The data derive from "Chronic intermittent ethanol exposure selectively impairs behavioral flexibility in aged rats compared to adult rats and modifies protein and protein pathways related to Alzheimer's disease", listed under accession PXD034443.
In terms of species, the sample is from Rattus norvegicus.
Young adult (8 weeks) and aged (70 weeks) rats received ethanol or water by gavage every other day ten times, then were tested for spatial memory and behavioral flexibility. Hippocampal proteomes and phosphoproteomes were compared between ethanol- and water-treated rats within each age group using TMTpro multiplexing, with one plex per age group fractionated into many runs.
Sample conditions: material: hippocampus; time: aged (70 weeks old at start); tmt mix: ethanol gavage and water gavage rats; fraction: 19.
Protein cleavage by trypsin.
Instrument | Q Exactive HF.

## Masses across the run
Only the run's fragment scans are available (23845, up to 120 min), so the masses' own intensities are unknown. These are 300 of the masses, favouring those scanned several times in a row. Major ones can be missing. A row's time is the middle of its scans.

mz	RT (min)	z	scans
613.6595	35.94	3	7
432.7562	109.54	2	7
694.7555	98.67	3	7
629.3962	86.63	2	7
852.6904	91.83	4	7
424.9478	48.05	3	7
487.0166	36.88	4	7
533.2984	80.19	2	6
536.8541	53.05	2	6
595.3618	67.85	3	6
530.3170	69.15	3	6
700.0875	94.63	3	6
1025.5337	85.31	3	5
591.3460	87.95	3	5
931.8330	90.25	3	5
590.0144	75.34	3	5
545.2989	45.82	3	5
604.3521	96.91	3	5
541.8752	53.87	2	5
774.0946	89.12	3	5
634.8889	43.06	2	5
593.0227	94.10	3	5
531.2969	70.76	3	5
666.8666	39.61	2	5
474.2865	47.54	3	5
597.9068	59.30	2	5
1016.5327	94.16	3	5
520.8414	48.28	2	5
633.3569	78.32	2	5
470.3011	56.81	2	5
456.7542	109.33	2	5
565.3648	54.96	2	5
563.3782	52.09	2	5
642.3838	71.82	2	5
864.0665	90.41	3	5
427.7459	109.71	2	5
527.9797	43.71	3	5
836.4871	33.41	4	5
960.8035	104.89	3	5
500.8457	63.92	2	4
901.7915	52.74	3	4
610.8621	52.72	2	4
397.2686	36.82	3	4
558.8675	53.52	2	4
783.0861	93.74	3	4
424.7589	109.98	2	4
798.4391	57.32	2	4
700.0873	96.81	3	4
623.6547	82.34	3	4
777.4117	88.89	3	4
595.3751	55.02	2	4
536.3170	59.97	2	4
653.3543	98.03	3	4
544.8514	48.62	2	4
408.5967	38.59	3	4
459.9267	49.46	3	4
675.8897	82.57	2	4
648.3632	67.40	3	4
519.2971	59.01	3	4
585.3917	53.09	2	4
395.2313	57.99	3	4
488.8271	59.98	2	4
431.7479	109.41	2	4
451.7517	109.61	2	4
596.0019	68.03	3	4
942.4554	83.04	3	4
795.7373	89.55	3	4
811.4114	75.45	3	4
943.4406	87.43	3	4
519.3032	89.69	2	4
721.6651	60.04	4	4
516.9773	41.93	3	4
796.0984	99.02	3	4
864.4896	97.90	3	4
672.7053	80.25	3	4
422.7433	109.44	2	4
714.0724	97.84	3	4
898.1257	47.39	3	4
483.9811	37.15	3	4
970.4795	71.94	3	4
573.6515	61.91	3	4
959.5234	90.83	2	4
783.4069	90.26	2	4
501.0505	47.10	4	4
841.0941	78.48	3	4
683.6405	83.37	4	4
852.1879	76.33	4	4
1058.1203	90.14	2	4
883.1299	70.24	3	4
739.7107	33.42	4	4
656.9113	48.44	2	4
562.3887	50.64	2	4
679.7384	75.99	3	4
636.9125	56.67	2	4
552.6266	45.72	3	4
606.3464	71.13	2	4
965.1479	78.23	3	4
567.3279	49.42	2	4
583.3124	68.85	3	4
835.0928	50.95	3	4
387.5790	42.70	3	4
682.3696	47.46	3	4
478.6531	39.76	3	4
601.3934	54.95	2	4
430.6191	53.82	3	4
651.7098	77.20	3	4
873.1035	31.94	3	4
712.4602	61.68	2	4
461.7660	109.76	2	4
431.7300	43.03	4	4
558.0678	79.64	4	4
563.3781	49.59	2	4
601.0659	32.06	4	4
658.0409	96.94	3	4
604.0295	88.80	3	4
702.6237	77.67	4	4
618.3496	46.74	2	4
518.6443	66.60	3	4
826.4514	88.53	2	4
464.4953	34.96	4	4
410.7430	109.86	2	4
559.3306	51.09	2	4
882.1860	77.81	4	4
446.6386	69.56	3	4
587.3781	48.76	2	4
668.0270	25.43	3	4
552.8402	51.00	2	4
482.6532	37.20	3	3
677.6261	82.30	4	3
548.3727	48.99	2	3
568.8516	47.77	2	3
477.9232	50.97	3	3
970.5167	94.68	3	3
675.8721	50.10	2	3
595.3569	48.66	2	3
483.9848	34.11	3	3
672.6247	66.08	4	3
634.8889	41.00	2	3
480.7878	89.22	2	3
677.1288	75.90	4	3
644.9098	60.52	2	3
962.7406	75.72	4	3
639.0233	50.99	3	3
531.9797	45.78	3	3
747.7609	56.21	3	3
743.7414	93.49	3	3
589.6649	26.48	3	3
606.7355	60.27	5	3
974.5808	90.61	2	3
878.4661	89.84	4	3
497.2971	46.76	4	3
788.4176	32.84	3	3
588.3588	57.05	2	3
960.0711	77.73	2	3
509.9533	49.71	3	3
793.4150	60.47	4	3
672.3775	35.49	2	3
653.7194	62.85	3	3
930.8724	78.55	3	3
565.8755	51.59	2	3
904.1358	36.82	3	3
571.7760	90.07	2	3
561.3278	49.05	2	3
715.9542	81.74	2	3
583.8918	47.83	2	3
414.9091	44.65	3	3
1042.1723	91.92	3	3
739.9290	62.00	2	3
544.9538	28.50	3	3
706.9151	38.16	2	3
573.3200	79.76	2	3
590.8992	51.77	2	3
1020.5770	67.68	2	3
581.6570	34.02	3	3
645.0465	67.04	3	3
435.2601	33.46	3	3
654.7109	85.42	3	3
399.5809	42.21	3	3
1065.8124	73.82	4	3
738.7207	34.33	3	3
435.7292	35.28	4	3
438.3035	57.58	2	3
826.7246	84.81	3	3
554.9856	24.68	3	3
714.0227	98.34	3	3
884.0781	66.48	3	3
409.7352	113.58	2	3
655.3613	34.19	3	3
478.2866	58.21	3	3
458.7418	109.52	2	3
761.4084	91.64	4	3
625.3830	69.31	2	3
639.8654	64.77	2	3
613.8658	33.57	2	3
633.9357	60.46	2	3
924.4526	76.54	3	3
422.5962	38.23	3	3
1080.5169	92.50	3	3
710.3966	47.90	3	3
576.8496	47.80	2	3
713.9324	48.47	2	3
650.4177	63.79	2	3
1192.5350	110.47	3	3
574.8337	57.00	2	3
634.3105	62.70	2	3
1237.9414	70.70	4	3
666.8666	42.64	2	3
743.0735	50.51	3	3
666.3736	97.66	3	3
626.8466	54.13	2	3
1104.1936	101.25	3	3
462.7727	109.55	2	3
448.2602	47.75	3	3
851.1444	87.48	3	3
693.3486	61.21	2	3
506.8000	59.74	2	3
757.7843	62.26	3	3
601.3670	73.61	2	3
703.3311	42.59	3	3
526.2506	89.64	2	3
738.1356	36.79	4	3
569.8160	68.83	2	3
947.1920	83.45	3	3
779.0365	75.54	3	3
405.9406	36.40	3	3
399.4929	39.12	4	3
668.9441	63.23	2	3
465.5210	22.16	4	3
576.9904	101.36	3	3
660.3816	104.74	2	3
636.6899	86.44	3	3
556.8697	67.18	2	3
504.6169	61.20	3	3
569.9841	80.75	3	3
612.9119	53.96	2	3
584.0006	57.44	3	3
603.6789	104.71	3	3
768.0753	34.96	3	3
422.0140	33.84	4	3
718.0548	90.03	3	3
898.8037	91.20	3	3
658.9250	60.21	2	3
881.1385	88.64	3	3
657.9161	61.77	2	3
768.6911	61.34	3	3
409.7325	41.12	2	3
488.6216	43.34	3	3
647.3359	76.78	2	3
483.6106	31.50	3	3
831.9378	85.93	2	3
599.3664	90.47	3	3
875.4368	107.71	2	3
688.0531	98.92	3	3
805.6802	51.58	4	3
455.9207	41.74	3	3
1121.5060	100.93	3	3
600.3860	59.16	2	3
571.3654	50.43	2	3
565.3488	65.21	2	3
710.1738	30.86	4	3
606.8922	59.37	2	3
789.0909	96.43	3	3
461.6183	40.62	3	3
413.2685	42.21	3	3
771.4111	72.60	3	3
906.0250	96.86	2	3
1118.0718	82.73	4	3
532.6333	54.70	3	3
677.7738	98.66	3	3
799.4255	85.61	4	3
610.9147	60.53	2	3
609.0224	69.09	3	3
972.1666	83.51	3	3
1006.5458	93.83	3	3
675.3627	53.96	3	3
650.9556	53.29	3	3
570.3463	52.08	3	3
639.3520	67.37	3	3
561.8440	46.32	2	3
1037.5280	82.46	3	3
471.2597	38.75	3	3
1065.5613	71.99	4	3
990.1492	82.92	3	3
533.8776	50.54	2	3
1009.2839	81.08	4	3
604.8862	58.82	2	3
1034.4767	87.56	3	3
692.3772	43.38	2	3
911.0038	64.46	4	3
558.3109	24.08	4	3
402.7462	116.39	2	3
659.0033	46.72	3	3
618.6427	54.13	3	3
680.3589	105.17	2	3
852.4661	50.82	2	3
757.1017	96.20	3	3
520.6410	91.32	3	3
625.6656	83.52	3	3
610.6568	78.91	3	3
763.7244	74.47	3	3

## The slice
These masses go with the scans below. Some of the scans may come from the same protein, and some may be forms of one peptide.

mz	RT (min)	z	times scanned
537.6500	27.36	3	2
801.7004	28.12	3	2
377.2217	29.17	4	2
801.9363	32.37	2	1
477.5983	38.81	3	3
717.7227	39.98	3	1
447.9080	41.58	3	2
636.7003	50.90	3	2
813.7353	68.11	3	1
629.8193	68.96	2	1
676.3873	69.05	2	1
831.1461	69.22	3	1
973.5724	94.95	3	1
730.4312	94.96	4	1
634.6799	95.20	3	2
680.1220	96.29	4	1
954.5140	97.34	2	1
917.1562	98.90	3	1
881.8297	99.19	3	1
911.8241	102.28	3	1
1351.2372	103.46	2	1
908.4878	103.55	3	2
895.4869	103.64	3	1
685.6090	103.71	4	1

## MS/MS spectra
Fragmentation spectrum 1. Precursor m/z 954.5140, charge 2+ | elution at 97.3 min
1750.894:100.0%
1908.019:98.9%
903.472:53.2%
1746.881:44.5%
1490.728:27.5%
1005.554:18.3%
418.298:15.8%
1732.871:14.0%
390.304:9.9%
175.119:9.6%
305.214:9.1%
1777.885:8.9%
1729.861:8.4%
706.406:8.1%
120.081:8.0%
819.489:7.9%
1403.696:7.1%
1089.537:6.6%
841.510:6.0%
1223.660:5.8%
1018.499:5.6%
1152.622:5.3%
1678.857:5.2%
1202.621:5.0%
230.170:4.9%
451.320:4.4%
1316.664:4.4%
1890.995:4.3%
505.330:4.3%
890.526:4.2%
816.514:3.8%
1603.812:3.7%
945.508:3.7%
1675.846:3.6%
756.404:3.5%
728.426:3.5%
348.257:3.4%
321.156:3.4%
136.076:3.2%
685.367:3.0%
Candidate: [TMTpro]-ISSNLADFAFSLYR
Assignment confidence: 0.99
Could also be: nothing close
From: Alpha-1-antiproteinase (Serpina1, P17475)
Matched peaks:
mz,ion
120.081,immonium F
136.076,immonium Y
175.119,y1
305.214,whole tag
321.156,y2-17
390.304,a1
418.298,b1
505.330,b2
685.367,y5
706.406,b4
756.404,y6
819.489,b5
890.526,b6
903.472,y7
945.508,precursor-18^2
1005.554,b7
1018.499,y8
1089.537,y9
1152.622,b8
1202.621,y10
1223.660,b9
1316.664,y11
1403.696,y12
1490.728,y13
1908.019,precursor

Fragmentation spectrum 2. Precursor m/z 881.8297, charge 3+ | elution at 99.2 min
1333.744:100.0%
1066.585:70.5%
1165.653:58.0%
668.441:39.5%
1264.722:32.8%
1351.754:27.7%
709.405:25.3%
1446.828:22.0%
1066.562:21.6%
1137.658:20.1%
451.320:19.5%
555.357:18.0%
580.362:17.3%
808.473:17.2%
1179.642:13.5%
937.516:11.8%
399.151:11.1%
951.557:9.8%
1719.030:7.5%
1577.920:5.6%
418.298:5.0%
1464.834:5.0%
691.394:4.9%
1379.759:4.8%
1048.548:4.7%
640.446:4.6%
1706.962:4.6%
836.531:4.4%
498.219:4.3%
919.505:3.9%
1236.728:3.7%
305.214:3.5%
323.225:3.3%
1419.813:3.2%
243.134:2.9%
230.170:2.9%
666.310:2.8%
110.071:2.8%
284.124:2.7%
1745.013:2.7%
Candidate: [TMTpro]-LHLPADDVVSIIEEVEEK[TMTpro]
Assignment confidence: 0.99
Could also be: nothing close
From: Neurosecretory protein VGF (Vgf, P20156)
Matched peaks:
mz,ion
110.071,immonium H
243.134,internal IE
284.124,internal PAD
305.214,whole tag
399.151,internal PADD
418.298,b1
451.320,y1
498.219,internal PADDV
555.357,b2
580.362,y2
640.446,a3
668.441,b3
691.394,y3-18
709.405,y3
808.473,y4
836.531,b5
919.505,y5-18
937.516,y5
951.557,b6
1048.548,y6-18
1066.562,y6
1066.585,b7
1137.658,a8
1165.653,b8
1179.642,y7
1236.728,a9
1264.722,b9
1333.744,b10-18
1351.754,b10
1379.759,y9
1446.828,b11-18
1464.834,b11
1577.920,b12
1706.962,b13

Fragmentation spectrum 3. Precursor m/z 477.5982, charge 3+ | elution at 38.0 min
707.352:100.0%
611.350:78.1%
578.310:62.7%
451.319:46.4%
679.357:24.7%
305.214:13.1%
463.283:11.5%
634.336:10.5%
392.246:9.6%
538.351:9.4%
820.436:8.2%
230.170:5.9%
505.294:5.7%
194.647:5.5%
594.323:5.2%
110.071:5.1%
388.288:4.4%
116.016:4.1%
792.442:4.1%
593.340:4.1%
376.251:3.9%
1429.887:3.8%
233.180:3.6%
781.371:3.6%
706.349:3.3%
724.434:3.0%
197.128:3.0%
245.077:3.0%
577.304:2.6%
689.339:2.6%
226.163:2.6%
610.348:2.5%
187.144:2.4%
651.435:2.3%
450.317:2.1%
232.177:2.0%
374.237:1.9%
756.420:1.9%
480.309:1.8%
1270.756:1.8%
Candidate: [TMTpro]-SADEIC[Carbamidomethyl]K[TMTpro]
Assignment confidence: 0.99
Could also be: nothing close
From: Formin-like 2 (Fmnl2, A0ABK0LBX3)
Matched peaks:
mz,ion
226.163,y1^2
245.077,internal DE
305.214,whole tag
392.246,b1
451.319,y1
463.283,b2
578.310,b3
593.340,y2-18
594.323,y2-17
611.350,y2
679.357,a4
689.339,b4-18
707.352,b4
724.434,y3
792.442,a5
820.436,b5

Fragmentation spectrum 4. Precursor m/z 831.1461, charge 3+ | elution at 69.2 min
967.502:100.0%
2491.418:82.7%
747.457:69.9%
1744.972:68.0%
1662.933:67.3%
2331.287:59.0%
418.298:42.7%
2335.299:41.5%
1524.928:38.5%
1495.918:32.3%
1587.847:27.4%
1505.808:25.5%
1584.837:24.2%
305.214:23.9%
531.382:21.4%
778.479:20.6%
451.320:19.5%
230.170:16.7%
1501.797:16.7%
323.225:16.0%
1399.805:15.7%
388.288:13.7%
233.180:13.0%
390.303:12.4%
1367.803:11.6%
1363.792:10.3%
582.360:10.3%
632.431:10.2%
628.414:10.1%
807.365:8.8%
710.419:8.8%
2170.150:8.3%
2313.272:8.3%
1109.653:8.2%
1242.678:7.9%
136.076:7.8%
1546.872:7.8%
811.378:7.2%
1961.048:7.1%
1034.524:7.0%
Candidate: [TMTpro]-LITDPTFK[TMTpro]PC[Carbamidomethyl]QMK[TMTpro]
Assignment confidence: 0.99
Could also be: nothing close
From: Presequence protease, mitochondrial (Pitrm1, A0A0G2K6D5)
Matched peaks:
mz,ion
305.214,whole tag
390.303,a1
418.298,b1
451.320,y1
531.382,b2
582.360,y2
632.431,b3
710.419,y3
747.457,b4
778.479,internal PTFK[TMTpro]
967.502,y5
1399.805,y6
1524.928,b8
1546.872,y7
1744.972,y9
1961.048,y11
2491.418,precursor

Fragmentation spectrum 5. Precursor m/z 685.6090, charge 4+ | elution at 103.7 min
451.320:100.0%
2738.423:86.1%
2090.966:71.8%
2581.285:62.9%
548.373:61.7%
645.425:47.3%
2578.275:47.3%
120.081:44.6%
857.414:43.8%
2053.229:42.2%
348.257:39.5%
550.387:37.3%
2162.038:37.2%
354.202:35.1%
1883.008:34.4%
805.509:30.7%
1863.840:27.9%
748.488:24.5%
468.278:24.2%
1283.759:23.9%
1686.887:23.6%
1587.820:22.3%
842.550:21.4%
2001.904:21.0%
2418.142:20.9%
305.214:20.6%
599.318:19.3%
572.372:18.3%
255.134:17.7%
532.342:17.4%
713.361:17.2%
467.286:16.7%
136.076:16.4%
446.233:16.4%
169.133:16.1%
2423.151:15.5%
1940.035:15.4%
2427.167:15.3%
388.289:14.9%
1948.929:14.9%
Candidate: [TMTpro]-YMNSGPVVAMVWEGLNVVK[TMTpro], carrying a calcium ion in place of two protons (+37.947 Da) at an undetermined site
Assignment confidence: 0.90
Could also be: nothing close
From: Nucleoside diphosphate kinase B (Nme2, P19804)
Matched peaks:
mz,ion
136.076,immonium Y
305.214,whole tag
451.320,y1
468.278,b1
550.387,y2
599.318,b2
713.361,b3
857.414,b5
1587.820,y11
1686.887,y12
1863.840,b14
1883.008,y14
1940.035,y15
2090.966,b16

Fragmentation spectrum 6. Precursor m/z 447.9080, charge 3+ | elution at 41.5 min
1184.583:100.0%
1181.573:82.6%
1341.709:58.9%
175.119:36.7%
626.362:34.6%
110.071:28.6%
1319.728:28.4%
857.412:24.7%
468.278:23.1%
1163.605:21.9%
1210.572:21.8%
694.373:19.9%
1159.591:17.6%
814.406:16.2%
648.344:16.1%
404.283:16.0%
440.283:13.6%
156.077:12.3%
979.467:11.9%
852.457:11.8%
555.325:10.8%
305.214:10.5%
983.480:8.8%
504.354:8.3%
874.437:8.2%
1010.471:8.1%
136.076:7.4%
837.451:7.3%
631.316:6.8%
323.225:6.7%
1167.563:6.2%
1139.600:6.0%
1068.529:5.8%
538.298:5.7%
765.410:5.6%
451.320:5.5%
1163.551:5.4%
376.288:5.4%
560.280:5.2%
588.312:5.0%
Candidate: [TMTpro]-YPEAPPSVR and a sodium ion in place of a proton (+21.982 Da), position not fixed by the fragments
Assignment confidence: 0.90
Could also be: nothing close
From: Ubiquitin-conjugating enzyme E2 variant 2 (Ube2v2, Q7M767)
Matched peaks:
mz,ion
136.076,immonium Y
175.119,y1
305.214,whole tag
440.283,a1
468.278,b1
538.298,y5-17
555.325,y5
626.362,y6
857.412,y8-17
874.437,y8
1068.529,b7
1341.709,precursor

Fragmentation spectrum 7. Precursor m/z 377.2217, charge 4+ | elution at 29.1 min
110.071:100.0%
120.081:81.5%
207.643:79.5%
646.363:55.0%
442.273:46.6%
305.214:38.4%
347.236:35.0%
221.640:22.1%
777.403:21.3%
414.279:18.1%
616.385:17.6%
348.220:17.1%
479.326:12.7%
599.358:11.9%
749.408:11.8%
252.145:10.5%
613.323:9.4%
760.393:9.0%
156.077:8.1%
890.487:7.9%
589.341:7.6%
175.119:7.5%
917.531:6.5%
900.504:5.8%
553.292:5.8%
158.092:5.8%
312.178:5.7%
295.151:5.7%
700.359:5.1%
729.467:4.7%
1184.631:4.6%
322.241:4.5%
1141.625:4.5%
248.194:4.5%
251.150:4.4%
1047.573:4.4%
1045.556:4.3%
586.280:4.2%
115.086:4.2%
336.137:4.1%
Candidate: no peptide assigned

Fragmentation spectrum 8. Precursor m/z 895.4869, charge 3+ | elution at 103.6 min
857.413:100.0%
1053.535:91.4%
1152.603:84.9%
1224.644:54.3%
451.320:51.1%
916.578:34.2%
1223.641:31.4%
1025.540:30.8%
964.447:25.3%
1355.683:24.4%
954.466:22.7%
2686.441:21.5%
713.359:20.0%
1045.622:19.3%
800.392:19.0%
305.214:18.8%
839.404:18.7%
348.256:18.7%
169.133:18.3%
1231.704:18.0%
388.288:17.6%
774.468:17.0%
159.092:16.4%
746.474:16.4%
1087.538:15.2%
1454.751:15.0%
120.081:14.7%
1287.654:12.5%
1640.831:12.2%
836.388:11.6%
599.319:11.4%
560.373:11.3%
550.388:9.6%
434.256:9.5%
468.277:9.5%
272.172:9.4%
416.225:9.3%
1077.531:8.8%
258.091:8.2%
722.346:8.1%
Against scan 5, the neutral mass is about 54.97 Da lighter. Shared peaks include scan 5's b1, b2, b3, b5, y1 and y2.
Candidate: [TMTpro]-YMNSGPVVAMVWEGLN[Ammonia-loss]VVK[TMTpro]
Assignment confidence: 0.75
Could also be: another sequence or form, 0.25
From: Nucleoside diphosphate kinase B (Nme2, P19804), if the peptide is right
Matched peaks:
mz,ion
159.092,immonium W
305.214,whole tag
451.320,y1
468.277,b1
550.388,y2
599.319,b2
713.359,b3
746.474,y4
800.392,b4
839.404,b5-18
857.413,b5
916.578,y6
954.466,b6
1025.540,a7
1045.622,y7
1053.535,b7
1152.603,b8
1223.641,b9
1231.704,y8

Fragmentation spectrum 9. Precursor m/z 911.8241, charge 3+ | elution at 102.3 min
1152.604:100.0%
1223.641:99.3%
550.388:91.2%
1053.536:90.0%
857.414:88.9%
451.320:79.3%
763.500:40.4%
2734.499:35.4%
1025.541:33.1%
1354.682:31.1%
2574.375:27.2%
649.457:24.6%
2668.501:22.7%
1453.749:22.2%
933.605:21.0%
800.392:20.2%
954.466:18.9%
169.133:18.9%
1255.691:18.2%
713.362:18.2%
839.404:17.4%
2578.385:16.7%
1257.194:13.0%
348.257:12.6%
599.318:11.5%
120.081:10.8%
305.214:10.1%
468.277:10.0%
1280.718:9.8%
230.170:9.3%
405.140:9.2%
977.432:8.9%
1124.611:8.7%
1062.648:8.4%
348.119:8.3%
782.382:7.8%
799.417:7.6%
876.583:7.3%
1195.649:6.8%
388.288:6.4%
Against scan 5, the neutral mass is about 5.96 Da lighter. The peaks in common include scan 5's b1, b2, b3, b5, y1 and y2.
Candidate: [TMTpro]-YMNSGPVVAMVW[Dioxidation]EGLNVVK[TMTpro]
Assignment confidence: 0.90
Could also be: nothing close
From: Nucleoside diphosphate kinase B (Nme2, P19804)
Matched peaks:
mz,ion
305.214,whole tag
348.119,internal W[Dioxidation]E
405.140,internal W[Dioxidation]EG
451.320,y1
468.277,b1
550.388,y2
599.318,b2
649.457,y3
713.362,b3
763.500,y4
782.382,b4-18
800.392,b4
839.404,b5-18
857.414,b5
876.583,y5
933.605,y6
954.466,b6
1025.541,a7
1053.536,b7
1062.648,y7
1124.611,a8
1152.604,b8
1195.649,a9
1223.641,b9
1280.718,y8
1354.682,b10
1453.749,b11

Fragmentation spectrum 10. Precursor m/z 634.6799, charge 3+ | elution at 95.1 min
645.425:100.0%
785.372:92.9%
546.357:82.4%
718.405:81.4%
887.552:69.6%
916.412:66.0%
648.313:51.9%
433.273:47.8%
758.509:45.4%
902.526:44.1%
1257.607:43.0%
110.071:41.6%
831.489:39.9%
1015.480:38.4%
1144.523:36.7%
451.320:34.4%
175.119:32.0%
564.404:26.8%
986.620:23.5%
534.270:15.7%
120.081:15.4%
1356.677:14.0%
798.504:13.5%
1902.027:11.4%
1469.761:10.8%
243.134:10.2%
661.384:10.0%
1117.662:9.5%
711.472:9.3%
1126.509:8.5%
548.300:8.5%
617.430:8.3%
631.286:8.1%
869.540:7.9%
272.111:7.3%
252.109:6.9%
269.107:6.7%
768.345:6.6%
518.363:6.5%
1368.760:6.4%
Candidate: [TMTpro]-QLVLEVMHNLMDR
Assignment confidence: 0.99
Could also be: nothing close
From: EFR3 homolog A (Efr3a, A0ABK0LXL3)
Matched peaks:
mz,ion
110.071,immonium H
175.119,y1
243.134,internal LE
252.109,internal HN
269.107,internal MH
433.273,b1
518.363,a2
534.270,y4
546.357,b2
617.430,a3
631.286,y5-17
645.425,b3
648.313,y5
758.509,b4
768.345,y6-17
785.372,y6
869.540,b5-18
887.552,b5
916.412,y7
986.620,b6
1015.480,y8
1117.662,b7
1126.509,y9-18
1144.523,y9
1257.607,y10
1356.677,y11
1368.760,b9
1469.761,y12
1902.027,precursor

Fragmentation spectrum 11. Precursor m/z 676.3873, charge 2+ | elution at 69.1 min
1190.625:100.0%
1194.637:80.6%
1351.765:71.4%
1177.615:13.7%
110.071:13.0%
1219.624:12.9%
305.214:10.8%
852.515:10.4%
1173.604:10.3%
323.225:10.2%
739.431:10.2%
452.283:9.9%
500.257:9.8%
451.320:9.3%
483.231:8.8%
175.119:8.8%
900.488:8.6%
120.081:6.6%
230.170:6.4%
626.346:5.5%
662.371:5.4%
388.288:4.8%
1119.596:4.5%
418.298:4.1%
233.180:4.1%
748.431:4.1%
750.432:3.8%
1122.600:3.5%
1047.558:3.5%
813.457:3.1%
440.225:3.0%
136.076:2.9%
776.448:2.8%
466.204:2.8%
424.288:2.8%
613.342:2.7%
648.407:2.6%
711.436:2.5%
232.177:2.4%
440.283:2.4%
Candidate: [TMTpro]-FSSLLPGGNR
Assignment confidence: 0.99
Could also be: nothing close
From: Snurportin-1 (Snupn, Q68FP5)
Matched peaks:
mz,ion
120.081,immonium F
175.119,y1
305.214,whole tag
424.288,a1
452.283,b1
483.231,y5-17
500.257,y5
613.342,y6
626.346,b3
711.436,a4
739.431,b4
813.457,y8
852.515,b5
900.488,y9
1351.765,precursor

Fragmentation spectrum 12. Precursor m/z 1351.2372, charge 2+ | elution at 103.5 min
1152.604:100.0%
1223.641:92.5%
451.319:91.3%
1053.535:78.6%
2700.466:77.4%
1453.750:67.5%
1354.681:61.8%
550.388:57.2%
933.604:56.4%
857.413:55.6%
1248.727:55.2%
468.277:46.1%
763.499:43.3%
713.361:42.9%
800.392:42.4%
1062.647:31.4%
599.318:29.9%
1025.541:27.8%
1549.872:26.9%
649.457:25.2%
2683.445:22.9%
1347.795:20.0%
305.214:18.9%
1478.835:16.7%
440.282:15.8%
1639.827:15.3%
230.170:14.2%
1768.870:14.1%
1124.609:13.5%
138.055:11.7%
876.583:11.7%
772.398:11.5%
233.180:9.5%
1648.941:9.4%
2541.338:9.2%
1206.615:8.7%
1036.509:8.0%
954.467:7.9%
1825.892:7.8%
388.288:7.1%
Against scan 9, the neutral mass is about 31.99 Da lighter. Shared peaks include that scan's b11, y1, y2, y3, y4, y5, y6 and y7. Shifted by that mass: that scan's y8 to 1248.727.
Candidate: [TMTpro]-YMNSGPVVAMVWEGLNVVK[TMTpro]
Assignment confidence: 0.99
Could also be: nothing close
From: Nucleoside diphosphate kinase B (Nme2, P19804)
Matched peaks:
mz,ion
305.214,whole tag
440.282,a1
451.319,y1
468.277,b1
550.388,y2
599.318,b2
649.457,y3
713.361,b3
763.499,y4
772.398,a4
800.392,b4
857.413,b5
876.583,y5
933.604,y6
954.467,b6
1025.541,a7
1036.509,b7-17
1053.535,b7
1062.647,y7
1124.609,a8
1152.604,b8
1206.615,b9-17
1223.641,b9
1248.727,y8
1347.795,y9
1354.681,b10
1453.750,b11
1478.835,y10
1549.872,y11
1639.827,b12
1648.941,y12
1768.870,b13
1825.892,b14

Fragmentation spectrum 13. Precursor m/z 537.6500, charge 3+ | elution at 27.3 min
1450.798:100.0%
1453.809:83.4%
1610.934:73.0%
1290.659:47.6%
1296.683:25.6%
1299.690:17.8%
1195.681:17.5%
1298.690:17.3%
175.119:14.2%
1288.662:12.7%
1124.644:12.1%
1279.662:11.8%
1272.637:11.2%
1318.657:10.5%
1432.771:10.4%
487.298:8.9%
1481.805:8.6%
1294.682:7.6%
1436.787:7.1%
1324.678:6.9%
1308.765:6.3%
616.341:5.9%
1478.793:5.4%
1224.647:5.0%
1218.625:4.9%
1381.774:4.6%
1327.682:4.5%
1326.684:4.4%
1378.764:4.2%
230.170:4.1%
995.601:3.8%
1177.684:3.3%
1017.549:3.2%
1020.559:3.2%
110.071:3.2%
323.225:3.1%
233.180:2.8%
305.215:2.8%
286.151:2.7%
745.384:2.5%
Candidate: [TMTpro]-EK[TMTpro]EEAIQR
Assignment confidence: 0.90
Could also be: nothing close
From: Formin-like 2 (Fmnl2, A0ABK0LBX3)
Matched peaks:
mz,ion
175.119,y1
286.151,y2-17
305.215,whole tag
487.298,y4
616.341,y5
745.384,y6
995.601,b3
1124.644,b4
1177.684,y7
1195.681,b5
1308.765,b6
1610.934,precursor

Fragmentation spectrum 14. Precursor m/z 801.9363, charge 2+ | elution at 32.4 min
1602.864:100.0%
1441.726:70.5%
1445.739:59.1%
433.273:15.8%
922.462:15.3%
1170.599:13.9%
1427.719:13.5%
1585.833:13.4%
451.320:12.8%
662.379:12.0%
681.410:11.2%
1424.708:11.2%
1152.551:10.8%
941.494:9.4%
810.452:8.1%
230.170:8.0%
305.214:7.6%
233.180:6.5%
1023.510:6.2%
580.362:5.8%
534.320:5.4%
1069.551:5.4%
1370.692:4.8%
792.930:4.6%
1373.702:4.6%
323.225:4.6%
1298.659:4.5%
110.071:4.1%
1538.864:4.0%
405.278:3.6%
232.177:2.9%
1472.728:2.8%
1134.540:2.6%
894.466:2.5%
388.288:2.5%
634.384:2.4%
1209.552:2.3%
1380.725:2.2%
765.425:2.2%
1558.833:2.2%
Candidate: [TMTpro]-QTQMETEK[TMTpro]
Assignment confidence: 0.99
Could also be: nothing close
From: Presequence protease, mitochondrial (Pitrm1, A0A0G2K6D5)
Matched peaks:
mz,ion
305.214,whole tag
405.278,a1
433.273,b1
451.320,y1
534.320,b2
580.362,y2
634.384,a3
662.379,b3
681.410,y3
792.930,precursor-18^2
810.452,y4
894.466,a5
922.462,b5
941.494,y5
1023.510,b6
1069.551,y6
1134.540,b7-18
1152.551,b7
1170.599,y7
1602.864,precursor

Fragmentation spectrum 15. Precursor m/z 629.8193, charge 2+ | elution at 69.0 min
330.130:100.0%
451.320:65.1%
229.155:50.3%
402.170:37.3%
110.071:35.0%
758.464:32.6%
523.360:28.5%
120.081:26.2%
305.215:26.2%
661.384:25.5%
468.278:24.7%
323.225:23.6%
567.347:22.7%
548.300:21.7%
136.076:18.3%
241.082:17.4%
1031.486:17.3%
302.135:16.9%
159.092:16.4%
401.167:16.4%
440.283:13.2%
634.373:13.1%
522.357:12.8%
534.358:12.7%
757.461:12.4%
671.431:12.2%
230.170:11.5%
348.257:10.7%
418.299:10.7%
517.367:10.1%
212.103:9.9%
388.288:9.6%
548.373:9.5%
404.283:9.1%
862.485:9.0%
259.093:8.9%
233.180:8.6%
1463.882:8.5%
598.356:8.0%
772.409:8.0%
Candidate: unassigned

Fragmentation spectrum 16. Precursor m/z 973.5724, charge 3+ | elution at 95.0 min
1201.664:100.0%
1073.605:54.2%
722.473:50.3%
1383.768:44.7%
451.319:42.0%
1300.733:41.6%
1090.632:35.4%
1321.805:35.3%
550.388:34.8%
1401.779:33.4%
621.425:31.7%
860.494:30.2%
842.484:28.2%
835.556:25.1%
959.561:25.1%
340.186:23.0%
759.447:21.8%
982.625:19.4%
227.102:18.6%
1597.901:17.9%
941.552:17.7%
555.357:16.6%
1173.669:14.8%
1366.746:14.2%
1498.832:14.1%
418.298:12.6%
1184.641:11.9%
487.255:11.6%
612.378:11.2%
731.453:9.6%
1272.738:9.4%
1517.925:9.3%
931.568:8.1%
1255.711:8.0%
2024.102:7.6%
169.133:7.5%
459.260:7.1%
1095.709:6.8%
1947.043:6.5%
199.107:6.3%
Candidate: [TMTpro]-IHGFTVNQVTPVPELFLTAVK[TMTpro]
Assignment confidence: 0.99
Could also be: nothing close
From: Presequence protease, mitochondrial (Pitrm1, A0A0G2K6D5)
Matched peaks:
mz,ion
199.107,internal TP
227.102,internal PE
340.186,internal PEL
418.298,b1
451.319,y1
487.255,internal PELF
550.388,y2
555.357,b2
612.378,b3
621.425,y3
722.473,y4
731.453,a4
759.447,b4
835.556,y5
842.484,b5-18
860.494,b5
931.568,a6
941.552,b6-18
959.561,b6
982.625,y6
1073.605,b7
1095.709,y7
1173.669,y19-18^2
1184.641,b8-17
1201.664,b8
1272.738,a9
1300.733,b9
1321.805,y9
1383.768,b10-18
1401.779,b10
1498.832,b11
1517.925,y11
1597.901,b12

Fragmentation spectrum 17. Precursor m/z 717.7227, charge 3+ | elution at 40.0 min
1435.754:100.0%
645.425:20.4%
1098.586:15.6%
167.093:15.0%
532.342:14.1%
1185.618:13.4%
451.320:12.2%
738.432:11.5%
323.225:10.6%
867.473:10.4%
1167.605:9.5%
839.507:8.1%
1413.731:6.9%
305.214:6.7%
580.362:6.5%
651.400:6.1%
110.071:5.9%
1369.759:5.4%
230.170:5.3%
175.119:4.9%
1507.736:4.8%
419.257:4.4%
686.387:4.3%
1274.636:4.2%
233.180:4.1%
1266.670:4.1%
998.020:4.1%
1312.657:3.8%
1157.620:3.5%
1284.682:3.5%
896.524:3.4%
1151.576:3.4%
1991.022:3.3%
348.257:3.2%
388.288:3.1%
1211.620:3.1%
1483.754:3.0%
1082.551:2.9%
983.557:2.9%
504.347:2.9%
Candidate: [TMTpro]-NIIH[Carbamidomethyl]GSDSVESAEK[TMTpro]
Assignment confidence: 0.90
Could also be: nothing close
From: Nucleoside diphosphate kinase B (Nme2, P19804) (or a close relative)
Matched peaks:
mz,ion
110.071,immonium H
305.214,whole tag
419.257,b1
451.320,y1
504.347,a2
532.342,b2
580.362,y2
645.425,b3
651.400,y3
738.432,y4
839.507,b4
867.473,y5
896.524,b5
983.557,b6
1098.586,b7
1151.576,y8-17
1157.620,a8
1167.605,b8-18
1185.618,b8
1266.670,b9-18
1284.682,b9
1312.657,y10
1413.731,b10

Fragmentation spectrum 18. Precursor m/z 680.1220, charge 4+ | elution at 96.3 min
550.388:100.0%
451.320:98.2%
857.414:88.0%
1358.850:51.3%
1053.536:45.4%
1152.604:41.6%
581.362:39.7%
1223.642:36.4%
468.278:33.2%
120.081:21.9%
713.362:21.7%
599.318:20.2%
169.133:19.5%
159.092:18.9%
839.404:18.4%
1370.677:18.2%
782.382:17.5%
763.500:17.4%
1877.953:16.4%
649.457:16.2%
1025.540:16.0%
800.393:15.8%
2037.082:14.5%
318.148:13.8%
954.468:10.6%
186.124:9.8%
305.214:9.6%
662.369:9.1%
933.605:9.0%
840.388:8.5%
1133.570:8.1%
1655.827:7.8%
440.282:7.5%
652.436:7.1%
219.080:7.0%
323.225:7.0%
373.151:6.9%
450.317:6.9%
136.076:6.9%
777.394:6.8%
Compared with scan 12, the neutral mass is about 16.00 Da heavier. The peaks in common include scan 12's b7, b8, b9, y1, y2, y3, y4 and y6. Moved by the same mass: scan 12's b10 to 1370.677, b12 to 1655.827.
Candidate: [TMTpro]-YMNSGPVVAM[Oxidation]VWEGLNVVK[TMTpro]
Assignment confidence: 0.99
Could also be: nothing close
From: Nucleoside diphosphate kinase B (Nme2, P19804)
Matched peaks:
mz,ion
136.076,immonium Y
159.092,immonium W
219.080,internal AM[Oxidation]
305.214,whole tag
318.148,internal VAM[Oxidation]
373.151,internal WEG
440.282,a1
451.320,y1
468.278,b1
550.388,y2
599.318,b2
649.457,y3
713.362,b3
763.500,y4
782.382,b4-18
800.393,b4
839.404,b5-18
840.388,b5-17
857.414,b5
933.605,y6
954.468,b6
1025.540,a7
1053.536,b7
1152.604,b8
1223.642,b9
1370.677,b10
1655.827,b12

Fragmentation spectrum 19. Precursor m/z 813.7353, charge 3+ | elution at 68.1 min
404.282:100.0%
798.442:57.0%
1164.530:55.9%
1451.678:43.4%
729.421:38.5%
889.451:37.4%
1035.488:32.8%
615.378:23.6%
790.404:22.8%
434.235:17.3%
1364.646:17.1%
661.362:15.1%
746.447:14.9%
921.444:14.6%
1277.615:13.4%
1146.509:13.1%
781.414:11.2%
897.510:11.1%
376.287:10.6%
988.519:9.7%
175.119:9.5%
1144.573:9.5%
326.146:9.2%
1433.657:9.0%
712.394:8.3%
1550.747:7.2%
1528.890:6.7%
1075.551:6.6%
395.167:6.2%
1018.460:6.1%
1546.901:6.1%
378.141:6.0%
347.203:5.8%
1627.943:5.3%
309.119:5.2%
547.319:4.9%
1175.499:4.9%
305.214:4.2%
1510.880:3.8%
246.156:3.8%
Candidate: [TMTpro]-VPNNC[Carbamidomethyl]VSSIENMENISTAR
Assignment confidence: 0.99
Could also be: nothing close
From: RUN domain-containing protein 3A (Rundc3a, A6HJI8)
Matched peaks:
mz,ion
175.119,y1
246.156,y2
305.214,whole tag
326.146,internal PNN
347.203,y3
376.287,a1
404.282,b1
434.235,y4
547.319,y5
615.378,b3
661.362,y6
712.394,b4-17
729.421,b4
790.404,y7
889.451,b5
921.444,y8
988.519,b6
1018.460,y18^2
1035.488,y9
1075.551,b7
1144.573,b8-18
1164.530,y10
1277.615,y11
1364.646,y12
1433.657,y13-18
1451.678,y13
1550.747,y14

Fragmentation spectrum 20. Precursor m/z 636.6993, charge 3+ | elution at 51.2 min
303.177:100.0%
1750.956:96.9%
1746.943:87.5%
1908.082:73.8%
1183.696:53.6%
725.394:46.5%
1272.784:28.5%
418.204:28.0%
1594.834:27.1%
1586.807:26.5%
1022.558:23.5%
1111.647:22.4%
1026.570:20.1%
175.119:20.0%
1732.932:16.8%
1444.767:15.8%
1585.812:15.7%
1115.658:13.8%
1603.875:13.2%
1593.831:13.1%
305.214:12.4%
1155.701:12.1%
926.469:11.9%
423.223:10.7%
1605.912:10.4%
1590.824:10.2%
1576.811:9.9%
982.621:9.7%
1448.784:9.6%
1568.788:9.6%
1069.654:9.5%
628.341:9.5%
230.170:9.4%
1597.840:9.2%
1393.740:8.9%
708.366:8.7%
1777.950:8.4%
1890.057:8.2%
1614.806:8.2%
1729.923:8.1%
Candidate: no reliable match

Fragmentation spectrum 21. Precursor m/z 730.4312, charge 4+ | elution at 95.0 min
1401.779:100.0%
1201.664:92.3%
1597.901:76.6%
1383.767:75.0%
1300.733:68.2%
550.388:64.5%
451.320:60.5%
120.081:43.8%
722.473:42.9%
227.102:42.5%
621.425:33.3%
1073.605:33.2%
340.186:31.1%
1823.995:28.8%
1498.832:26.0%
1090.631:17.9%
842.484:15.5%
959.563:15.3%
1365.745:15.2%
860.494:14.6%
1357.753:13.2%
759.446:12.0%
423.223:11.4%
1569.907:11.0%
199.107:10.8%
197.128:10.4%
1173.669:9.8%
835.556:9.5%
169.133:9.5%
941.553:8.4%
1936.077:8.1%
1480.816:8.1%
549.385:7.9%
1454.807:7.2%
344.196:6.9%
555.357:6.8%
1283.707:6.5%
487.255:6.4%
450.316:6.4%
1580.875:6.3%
Same neutral mass as scan 16, in a different charge state and at about the same time. Recurring here: scan 16's b10, b11, b12, y1, y2, y3, y4 and y5.
Candidate: [TMTpro]-IHGFTVNQVTPVPELFLTAVK[TMTpro]
Assignment confidence: 0.99
Could also be: nothing close
From: Presequence protease, mitochondrial (Pitrm1, A0A0G2K6D5)
Matched peaks:
mz,ion
120.081,immonium F
169.133,internal PV-28
197.128,internal PV
199.107,internal TP
227.102,internal PE
340.186,internal PEL
423.223,internal PVPE
451.320,y1
487.255,internal PELF
550.388,y2
555.357,b2
621.425,y3
722.473,y4
759.446,b4
835.556,y5
842.484,b5-18
860.494,b5
941.553,b6-18
959.563,b6
1073.605,b7
1173.669,y19-18^2
1201.664,b8
1283.707,b9-17
1300.733,b9
1383.767,b10-18
1401.779,b10
1480.816,b11-18
1498.832,b11
1569.907,a12
1580.875,b12-17
1597.901,b12
1823.995,b14

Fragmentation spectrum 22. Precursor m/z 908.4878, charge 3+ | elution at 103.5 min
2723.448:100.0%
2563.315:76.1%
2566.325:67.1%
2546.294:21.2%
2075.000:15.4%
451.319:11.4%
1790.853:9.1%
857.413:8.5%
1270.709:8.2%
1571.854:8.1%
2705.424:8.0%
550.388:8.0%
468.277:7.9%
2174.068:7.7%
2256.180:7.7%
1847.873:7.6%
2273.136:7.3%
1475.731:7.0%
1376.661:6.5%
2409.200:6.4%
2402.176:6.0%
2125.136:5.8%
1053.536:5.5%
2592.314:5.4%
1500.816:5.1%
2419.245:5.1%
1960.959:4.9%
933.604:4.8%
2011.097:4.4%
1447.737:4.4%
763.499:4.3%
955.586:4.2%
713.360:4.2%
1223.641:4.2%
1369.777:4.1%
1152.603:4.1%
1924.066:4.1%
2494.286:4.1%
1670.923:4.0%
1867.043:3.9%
Relative to scan 12, this peptide measures about 21.98 Da heavier. Shared peaks include scan 12's b5, b7, b8, b9, y1, y2, y4 and y6. Shifted by that mass: scan 12's b13 to 1790.853, b14 to 1847.873, y8 to 1270.709, y9 to 1369.777, y10 to 1500.816.
Candidate: [TMTpro]-YMNSGPVVAMVWEGLNVVK[TMTpro] and a sodium ion in place of a proton (+21.982 Da), position not fixed by the fragments
Assignment confidence: 0.90
Could also be: nothing close
From: Nucleoside diphosphate kinase B (Nme2, P19804)
Matched peaks:
mz,ion
451.319,y1
468.277,b1
550.388,y2
713.360,b3
763.499,y4
857.413,b5
933.604,y6
1053.536,b7
1152.603,b8
1223.641,b9
1270.709,y8
1369.777,y9
1500.816,y10
1571.854,y11
1670.923,y12
1790.853,b13
1847.873,b14
1867.043,y14
1924.066,y15
1960.959,b15
2011.097,y16
2075.000,b16
2125.136,y17
2174.068,b17
2256.180,y18
2273.136,b18
2723.448,precursor

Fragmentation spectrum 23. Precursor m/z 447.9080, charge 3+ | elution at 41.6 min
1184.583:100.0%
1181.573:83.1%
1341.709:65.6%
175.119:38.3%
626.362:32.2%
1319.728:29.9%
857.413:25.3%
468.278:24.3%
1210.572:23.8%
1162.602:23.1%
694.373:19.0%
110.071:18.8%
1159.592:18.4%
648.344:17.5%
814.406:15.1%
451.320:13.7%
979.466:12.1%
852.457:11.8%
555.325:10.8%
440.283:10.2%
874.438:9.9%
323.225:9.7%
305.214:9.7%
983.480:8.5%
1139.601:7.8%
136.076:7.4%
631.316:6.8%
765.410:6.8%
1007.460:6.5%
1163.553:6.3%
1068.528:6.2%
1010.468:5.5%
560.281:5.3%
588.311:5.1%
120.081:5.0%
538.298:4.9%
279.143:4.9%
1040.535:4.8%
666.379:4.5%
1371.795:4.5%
The same precursor as scan 6 and at about the same time. The peaks in common include scan 6's b1, b7, y1, y5, y6 and y8.
Candidate: [TMTpro]-YPEAPPSVR + a sodium ion in place of a proton (+21.982 Da) (site open)
Assignment confidence: 0.90
Could also be: nothing close
From: Ubiquitin-conjugating enzyme E2 variant 2 (Ube2v2, Q7M767)
Matched peaks:
mz,ion
136.076,immonium Y
175.119,y1
305.214,whole tag
440.283,a1
468.278,b1
538.298,y5-17
555.325,y5
626.362,y6
857.413,y8-17
874.438,y8
1040.535,a7
1068.528,b7
1341.709,precursor

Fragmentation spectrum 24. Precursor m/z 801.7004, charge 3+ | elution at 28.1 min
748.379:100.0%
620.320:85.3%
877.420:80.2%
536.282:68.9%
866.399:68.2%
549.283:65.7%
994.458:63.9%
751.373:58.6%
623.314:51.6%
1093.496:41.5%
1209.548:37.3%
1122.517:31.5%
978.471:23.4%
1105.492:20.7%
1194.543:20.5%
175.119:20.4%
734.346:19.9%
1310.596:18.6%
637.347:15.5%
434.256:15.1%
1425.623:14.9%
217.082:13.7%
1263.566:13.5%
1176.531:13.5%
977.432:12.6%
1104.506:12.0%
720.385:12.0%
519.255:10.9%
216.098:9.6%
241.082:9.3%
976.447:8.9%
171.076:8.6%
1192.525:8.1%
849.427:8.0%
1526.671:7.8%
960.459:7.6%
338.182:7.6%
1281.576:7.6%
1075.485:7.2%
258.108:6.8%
Candidate: [TMTpro]-EDAQETDTSQQDQSPTYR
Assignment confidence: 0.99
Could also be: nothing close
From: Alpha-1-antiproteinase (Serpina1, P17475)
Matched peaks:
mz,ion
175.119,y1
216.098,internal SQ
217.082,internal TD
258.108,internal QE
338.182,y2
434.256,b1
519.255,y4-17
536.282,y4
549.283,b2
620.320,b3
623.314,y5
720.385,a4
734.346,y6-17
748.379,b4
751.373,y6
849.427,a5
866.399,y7
877.420,b5
960.459,b6-18
976.447,y8-18
977.432,y8-17
978.471,b6
994.458,y8
1075.485,b7-18
1093.496,b7
1104.506,y9-18
1105.492,y9-17
1122.517,y9
1176.531,b8-18
1192.525,y10-17
1194.543,b8
1209.548,y10
1263.566,b9-18
1281.576,b9
1310.596,y11
1425.623,y12
1526.671,y13

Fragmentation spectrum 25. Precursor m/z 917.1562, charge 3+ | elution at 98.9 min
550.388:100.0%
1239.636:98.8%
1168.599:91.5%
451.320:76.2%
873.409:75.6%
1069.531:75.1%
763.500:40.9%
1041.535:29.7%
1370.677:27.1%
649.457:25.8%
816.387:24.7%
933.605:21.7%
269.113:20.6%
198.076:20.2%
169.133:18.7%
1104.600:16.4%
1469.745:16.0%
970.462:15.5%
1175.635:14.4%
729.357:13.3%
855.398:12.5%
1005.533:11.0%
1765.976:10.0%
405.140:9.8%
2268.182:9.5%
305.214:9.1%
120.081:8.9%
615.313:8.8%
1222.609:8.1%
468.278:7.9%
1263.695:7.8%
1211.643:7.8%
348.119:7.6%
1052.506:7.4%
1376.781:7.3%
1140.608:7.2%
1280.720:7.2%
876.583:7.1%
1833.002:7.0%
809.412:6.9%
Compared with scan 9, the neutral mass is about 16.00 Da heavier. Recurring here: scan 9's b1, y1, y2, y3, y4, y5, y6 and y8. Moved by the same mass: scan 9's b2 to 615.313, b3 to 729.357, b4 to 816.387, b5 to 873.409, b6 to 970.462.
Candidate: [TMTpro]-YM[Oxidation]NSGPVVAMVW[Dioxidation]EGLNVVK[TMTpro]
Assignment confidence: 0.85
Could also be: another sequence or form, 0.15
From: Nucleoside diphosphate kinase B (Nme2, P19804)
Matched peaks:
mz,ion
305.214,whole tag
348.119,internal W[Dioxidation]E
405.140,internal W[Dioxidation]EG
451.320,y1
468.278,b1
550.388,y2
615.313,b2
649.457,y3
729.357,b3
763.500,y4
809.412,b5-64
816.387,b4
855.398,b5-18
873.409,b5
876.583,y5
933.605,y6
970.462,b6
1005.533,b7-64
1041.535,a7
1052.506,b7-17
1069.531,b7
1104.600,b8-64
1140.608,a8
1168.599,b8
1175.635,b9-64
1211.643,a9
1222.609,b9-17
1239.636,b9
1263.695,y8-17
1280.720,y8
1370.677,b10
1469.745,b11

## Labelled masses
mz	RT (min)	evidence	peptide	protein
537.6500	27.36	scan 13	[TMTpro]-EK[TMTpro]EEAIQR	Fmnl2
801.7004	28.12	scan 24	[TMTpro]-EDAQETDTSQQDQSPTYR	Serpina1
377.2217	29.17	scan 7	unknown	-
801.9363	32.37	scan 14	[TMTpro]-QTQMETEK[TMTpro]	Pitrm1
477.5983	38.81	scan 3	[TMTpro]-SADEIC[Carbamidomethyl]K[TMTpro]	Fmnl2
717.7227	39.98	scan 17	[TMTpro]-NIIH[Carbamidomethyl]GSDSVESAEK[TMTpro]	Nme2 (or a close relative)
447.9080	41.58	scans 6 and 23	[TMTpro]-YPEAPPSVR with a sodium ion in place of a proton (+21.982 Da) (unlocalised)	Ube2v2
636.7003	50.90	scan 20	unknown	-
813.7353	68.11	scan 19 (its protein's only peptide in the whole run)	[TMTpro]-VPNNC[Carbamidomethyl]VSSIENMENISTAR	Rundc3a (rests on one peptide)
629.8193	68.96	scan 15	unknown	-
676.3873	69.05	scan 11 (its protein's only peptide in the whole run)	[TMTpro]-FSSLLPGGNR	Snupn (rests on one peptide)
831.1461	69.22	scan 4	[TMTpro]-LITDPTFK[TMTpro]PC[Carbamidomethyl]QMK[TMTpro]	Pitrm1
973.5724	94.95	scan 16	[TMTpro]-IHGFTVNQVTPVPELFLTAVK[TMTpro]	Pitrm1
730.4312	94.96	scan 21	[TMTpro]-IHGFTVNQVTPVPELFLTAVK[TMTpro]	Pitrm1
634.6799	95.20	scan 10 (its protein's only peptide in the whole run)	[TMTpro]-QLVLEVMHNLMDR	Efr3a (rests on one peptide)
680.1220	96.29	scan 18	[TMTpro]-YMNSGPVVAM[Oxidation]VWEGLNVVK[TMTpro]	Nme2
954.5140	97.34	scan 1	[TMTpro]-ISSNLADFAFSLYR	Serpina1
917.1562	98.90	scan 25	[TMTpro]-YM[Oxidation]NSGPVVAMVW[Dioxidation]EGLNVVK[TMTpro]	Nme2
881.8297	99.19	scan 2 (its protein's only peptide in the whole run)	[TMTpro]-LHLPADDVVSIIEEVEEK[TMTpro]	Vgf (rests on one peptide)
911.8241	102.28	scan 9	[TMTpro]-YMNSGPVVAMVW[Dioxidation]EGLNVVK[TMTpro]	Nme2
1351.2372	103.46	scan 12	[TMTpro]-YMNSGPVVAMVWEGLNVVK[TMTpro]	Nme2
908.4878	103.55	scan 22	[TMTpro]-YMNSGPVVAMVWEGLNVVK[TMTpro] plus a sodium ion in place of a proton (+21.982 Da), site not determined	Nme2
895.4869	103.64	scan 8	[TMTpro]-YMNSGPVVAMVWEGLN[Ammonia-loss]VVK[TMTpro] (uncertain)	Nme2, if the peptide is right
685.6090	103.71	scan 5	[TMTpro]-YMNSGPVVAMVWEGLNVVK[TMTpro] and a calcium ion in place of two protons (+37.947 Da), position not fixed by the fragments	Nme2

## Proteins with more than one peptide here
- Scans 1 and 24: 2 peptides of Alpha-1-antiproteinase (Serpina1, P17475). These scans cover residues 25-42 and 44-57 of its 411 residues.
- Scans 3 and 13: 2 peptides of Formin-like 2 (Fmnl2, A0ABK0LBX3). These scans cover residues 457-464 and 718-724 of its 1098 residues.
- Scans 4, 14, 16 and 21: 3 peptides of Presequence protease, mitochondrial (Pitrm1, A0A0G2K6D5). These scans cover residues 45-65, 513-520 and 840-852 of its 1035 residues.
- Scans 5, 9, 12, 17, 18, 22 and 25: 2 peptides of Nucleoside diphosphate kinase B (Nme2, P19804). These scans cover residues 67-85 and 115-128 of its 152 residues. 1 of the peptides could also come from a close relative. Scan 8 may belong here too.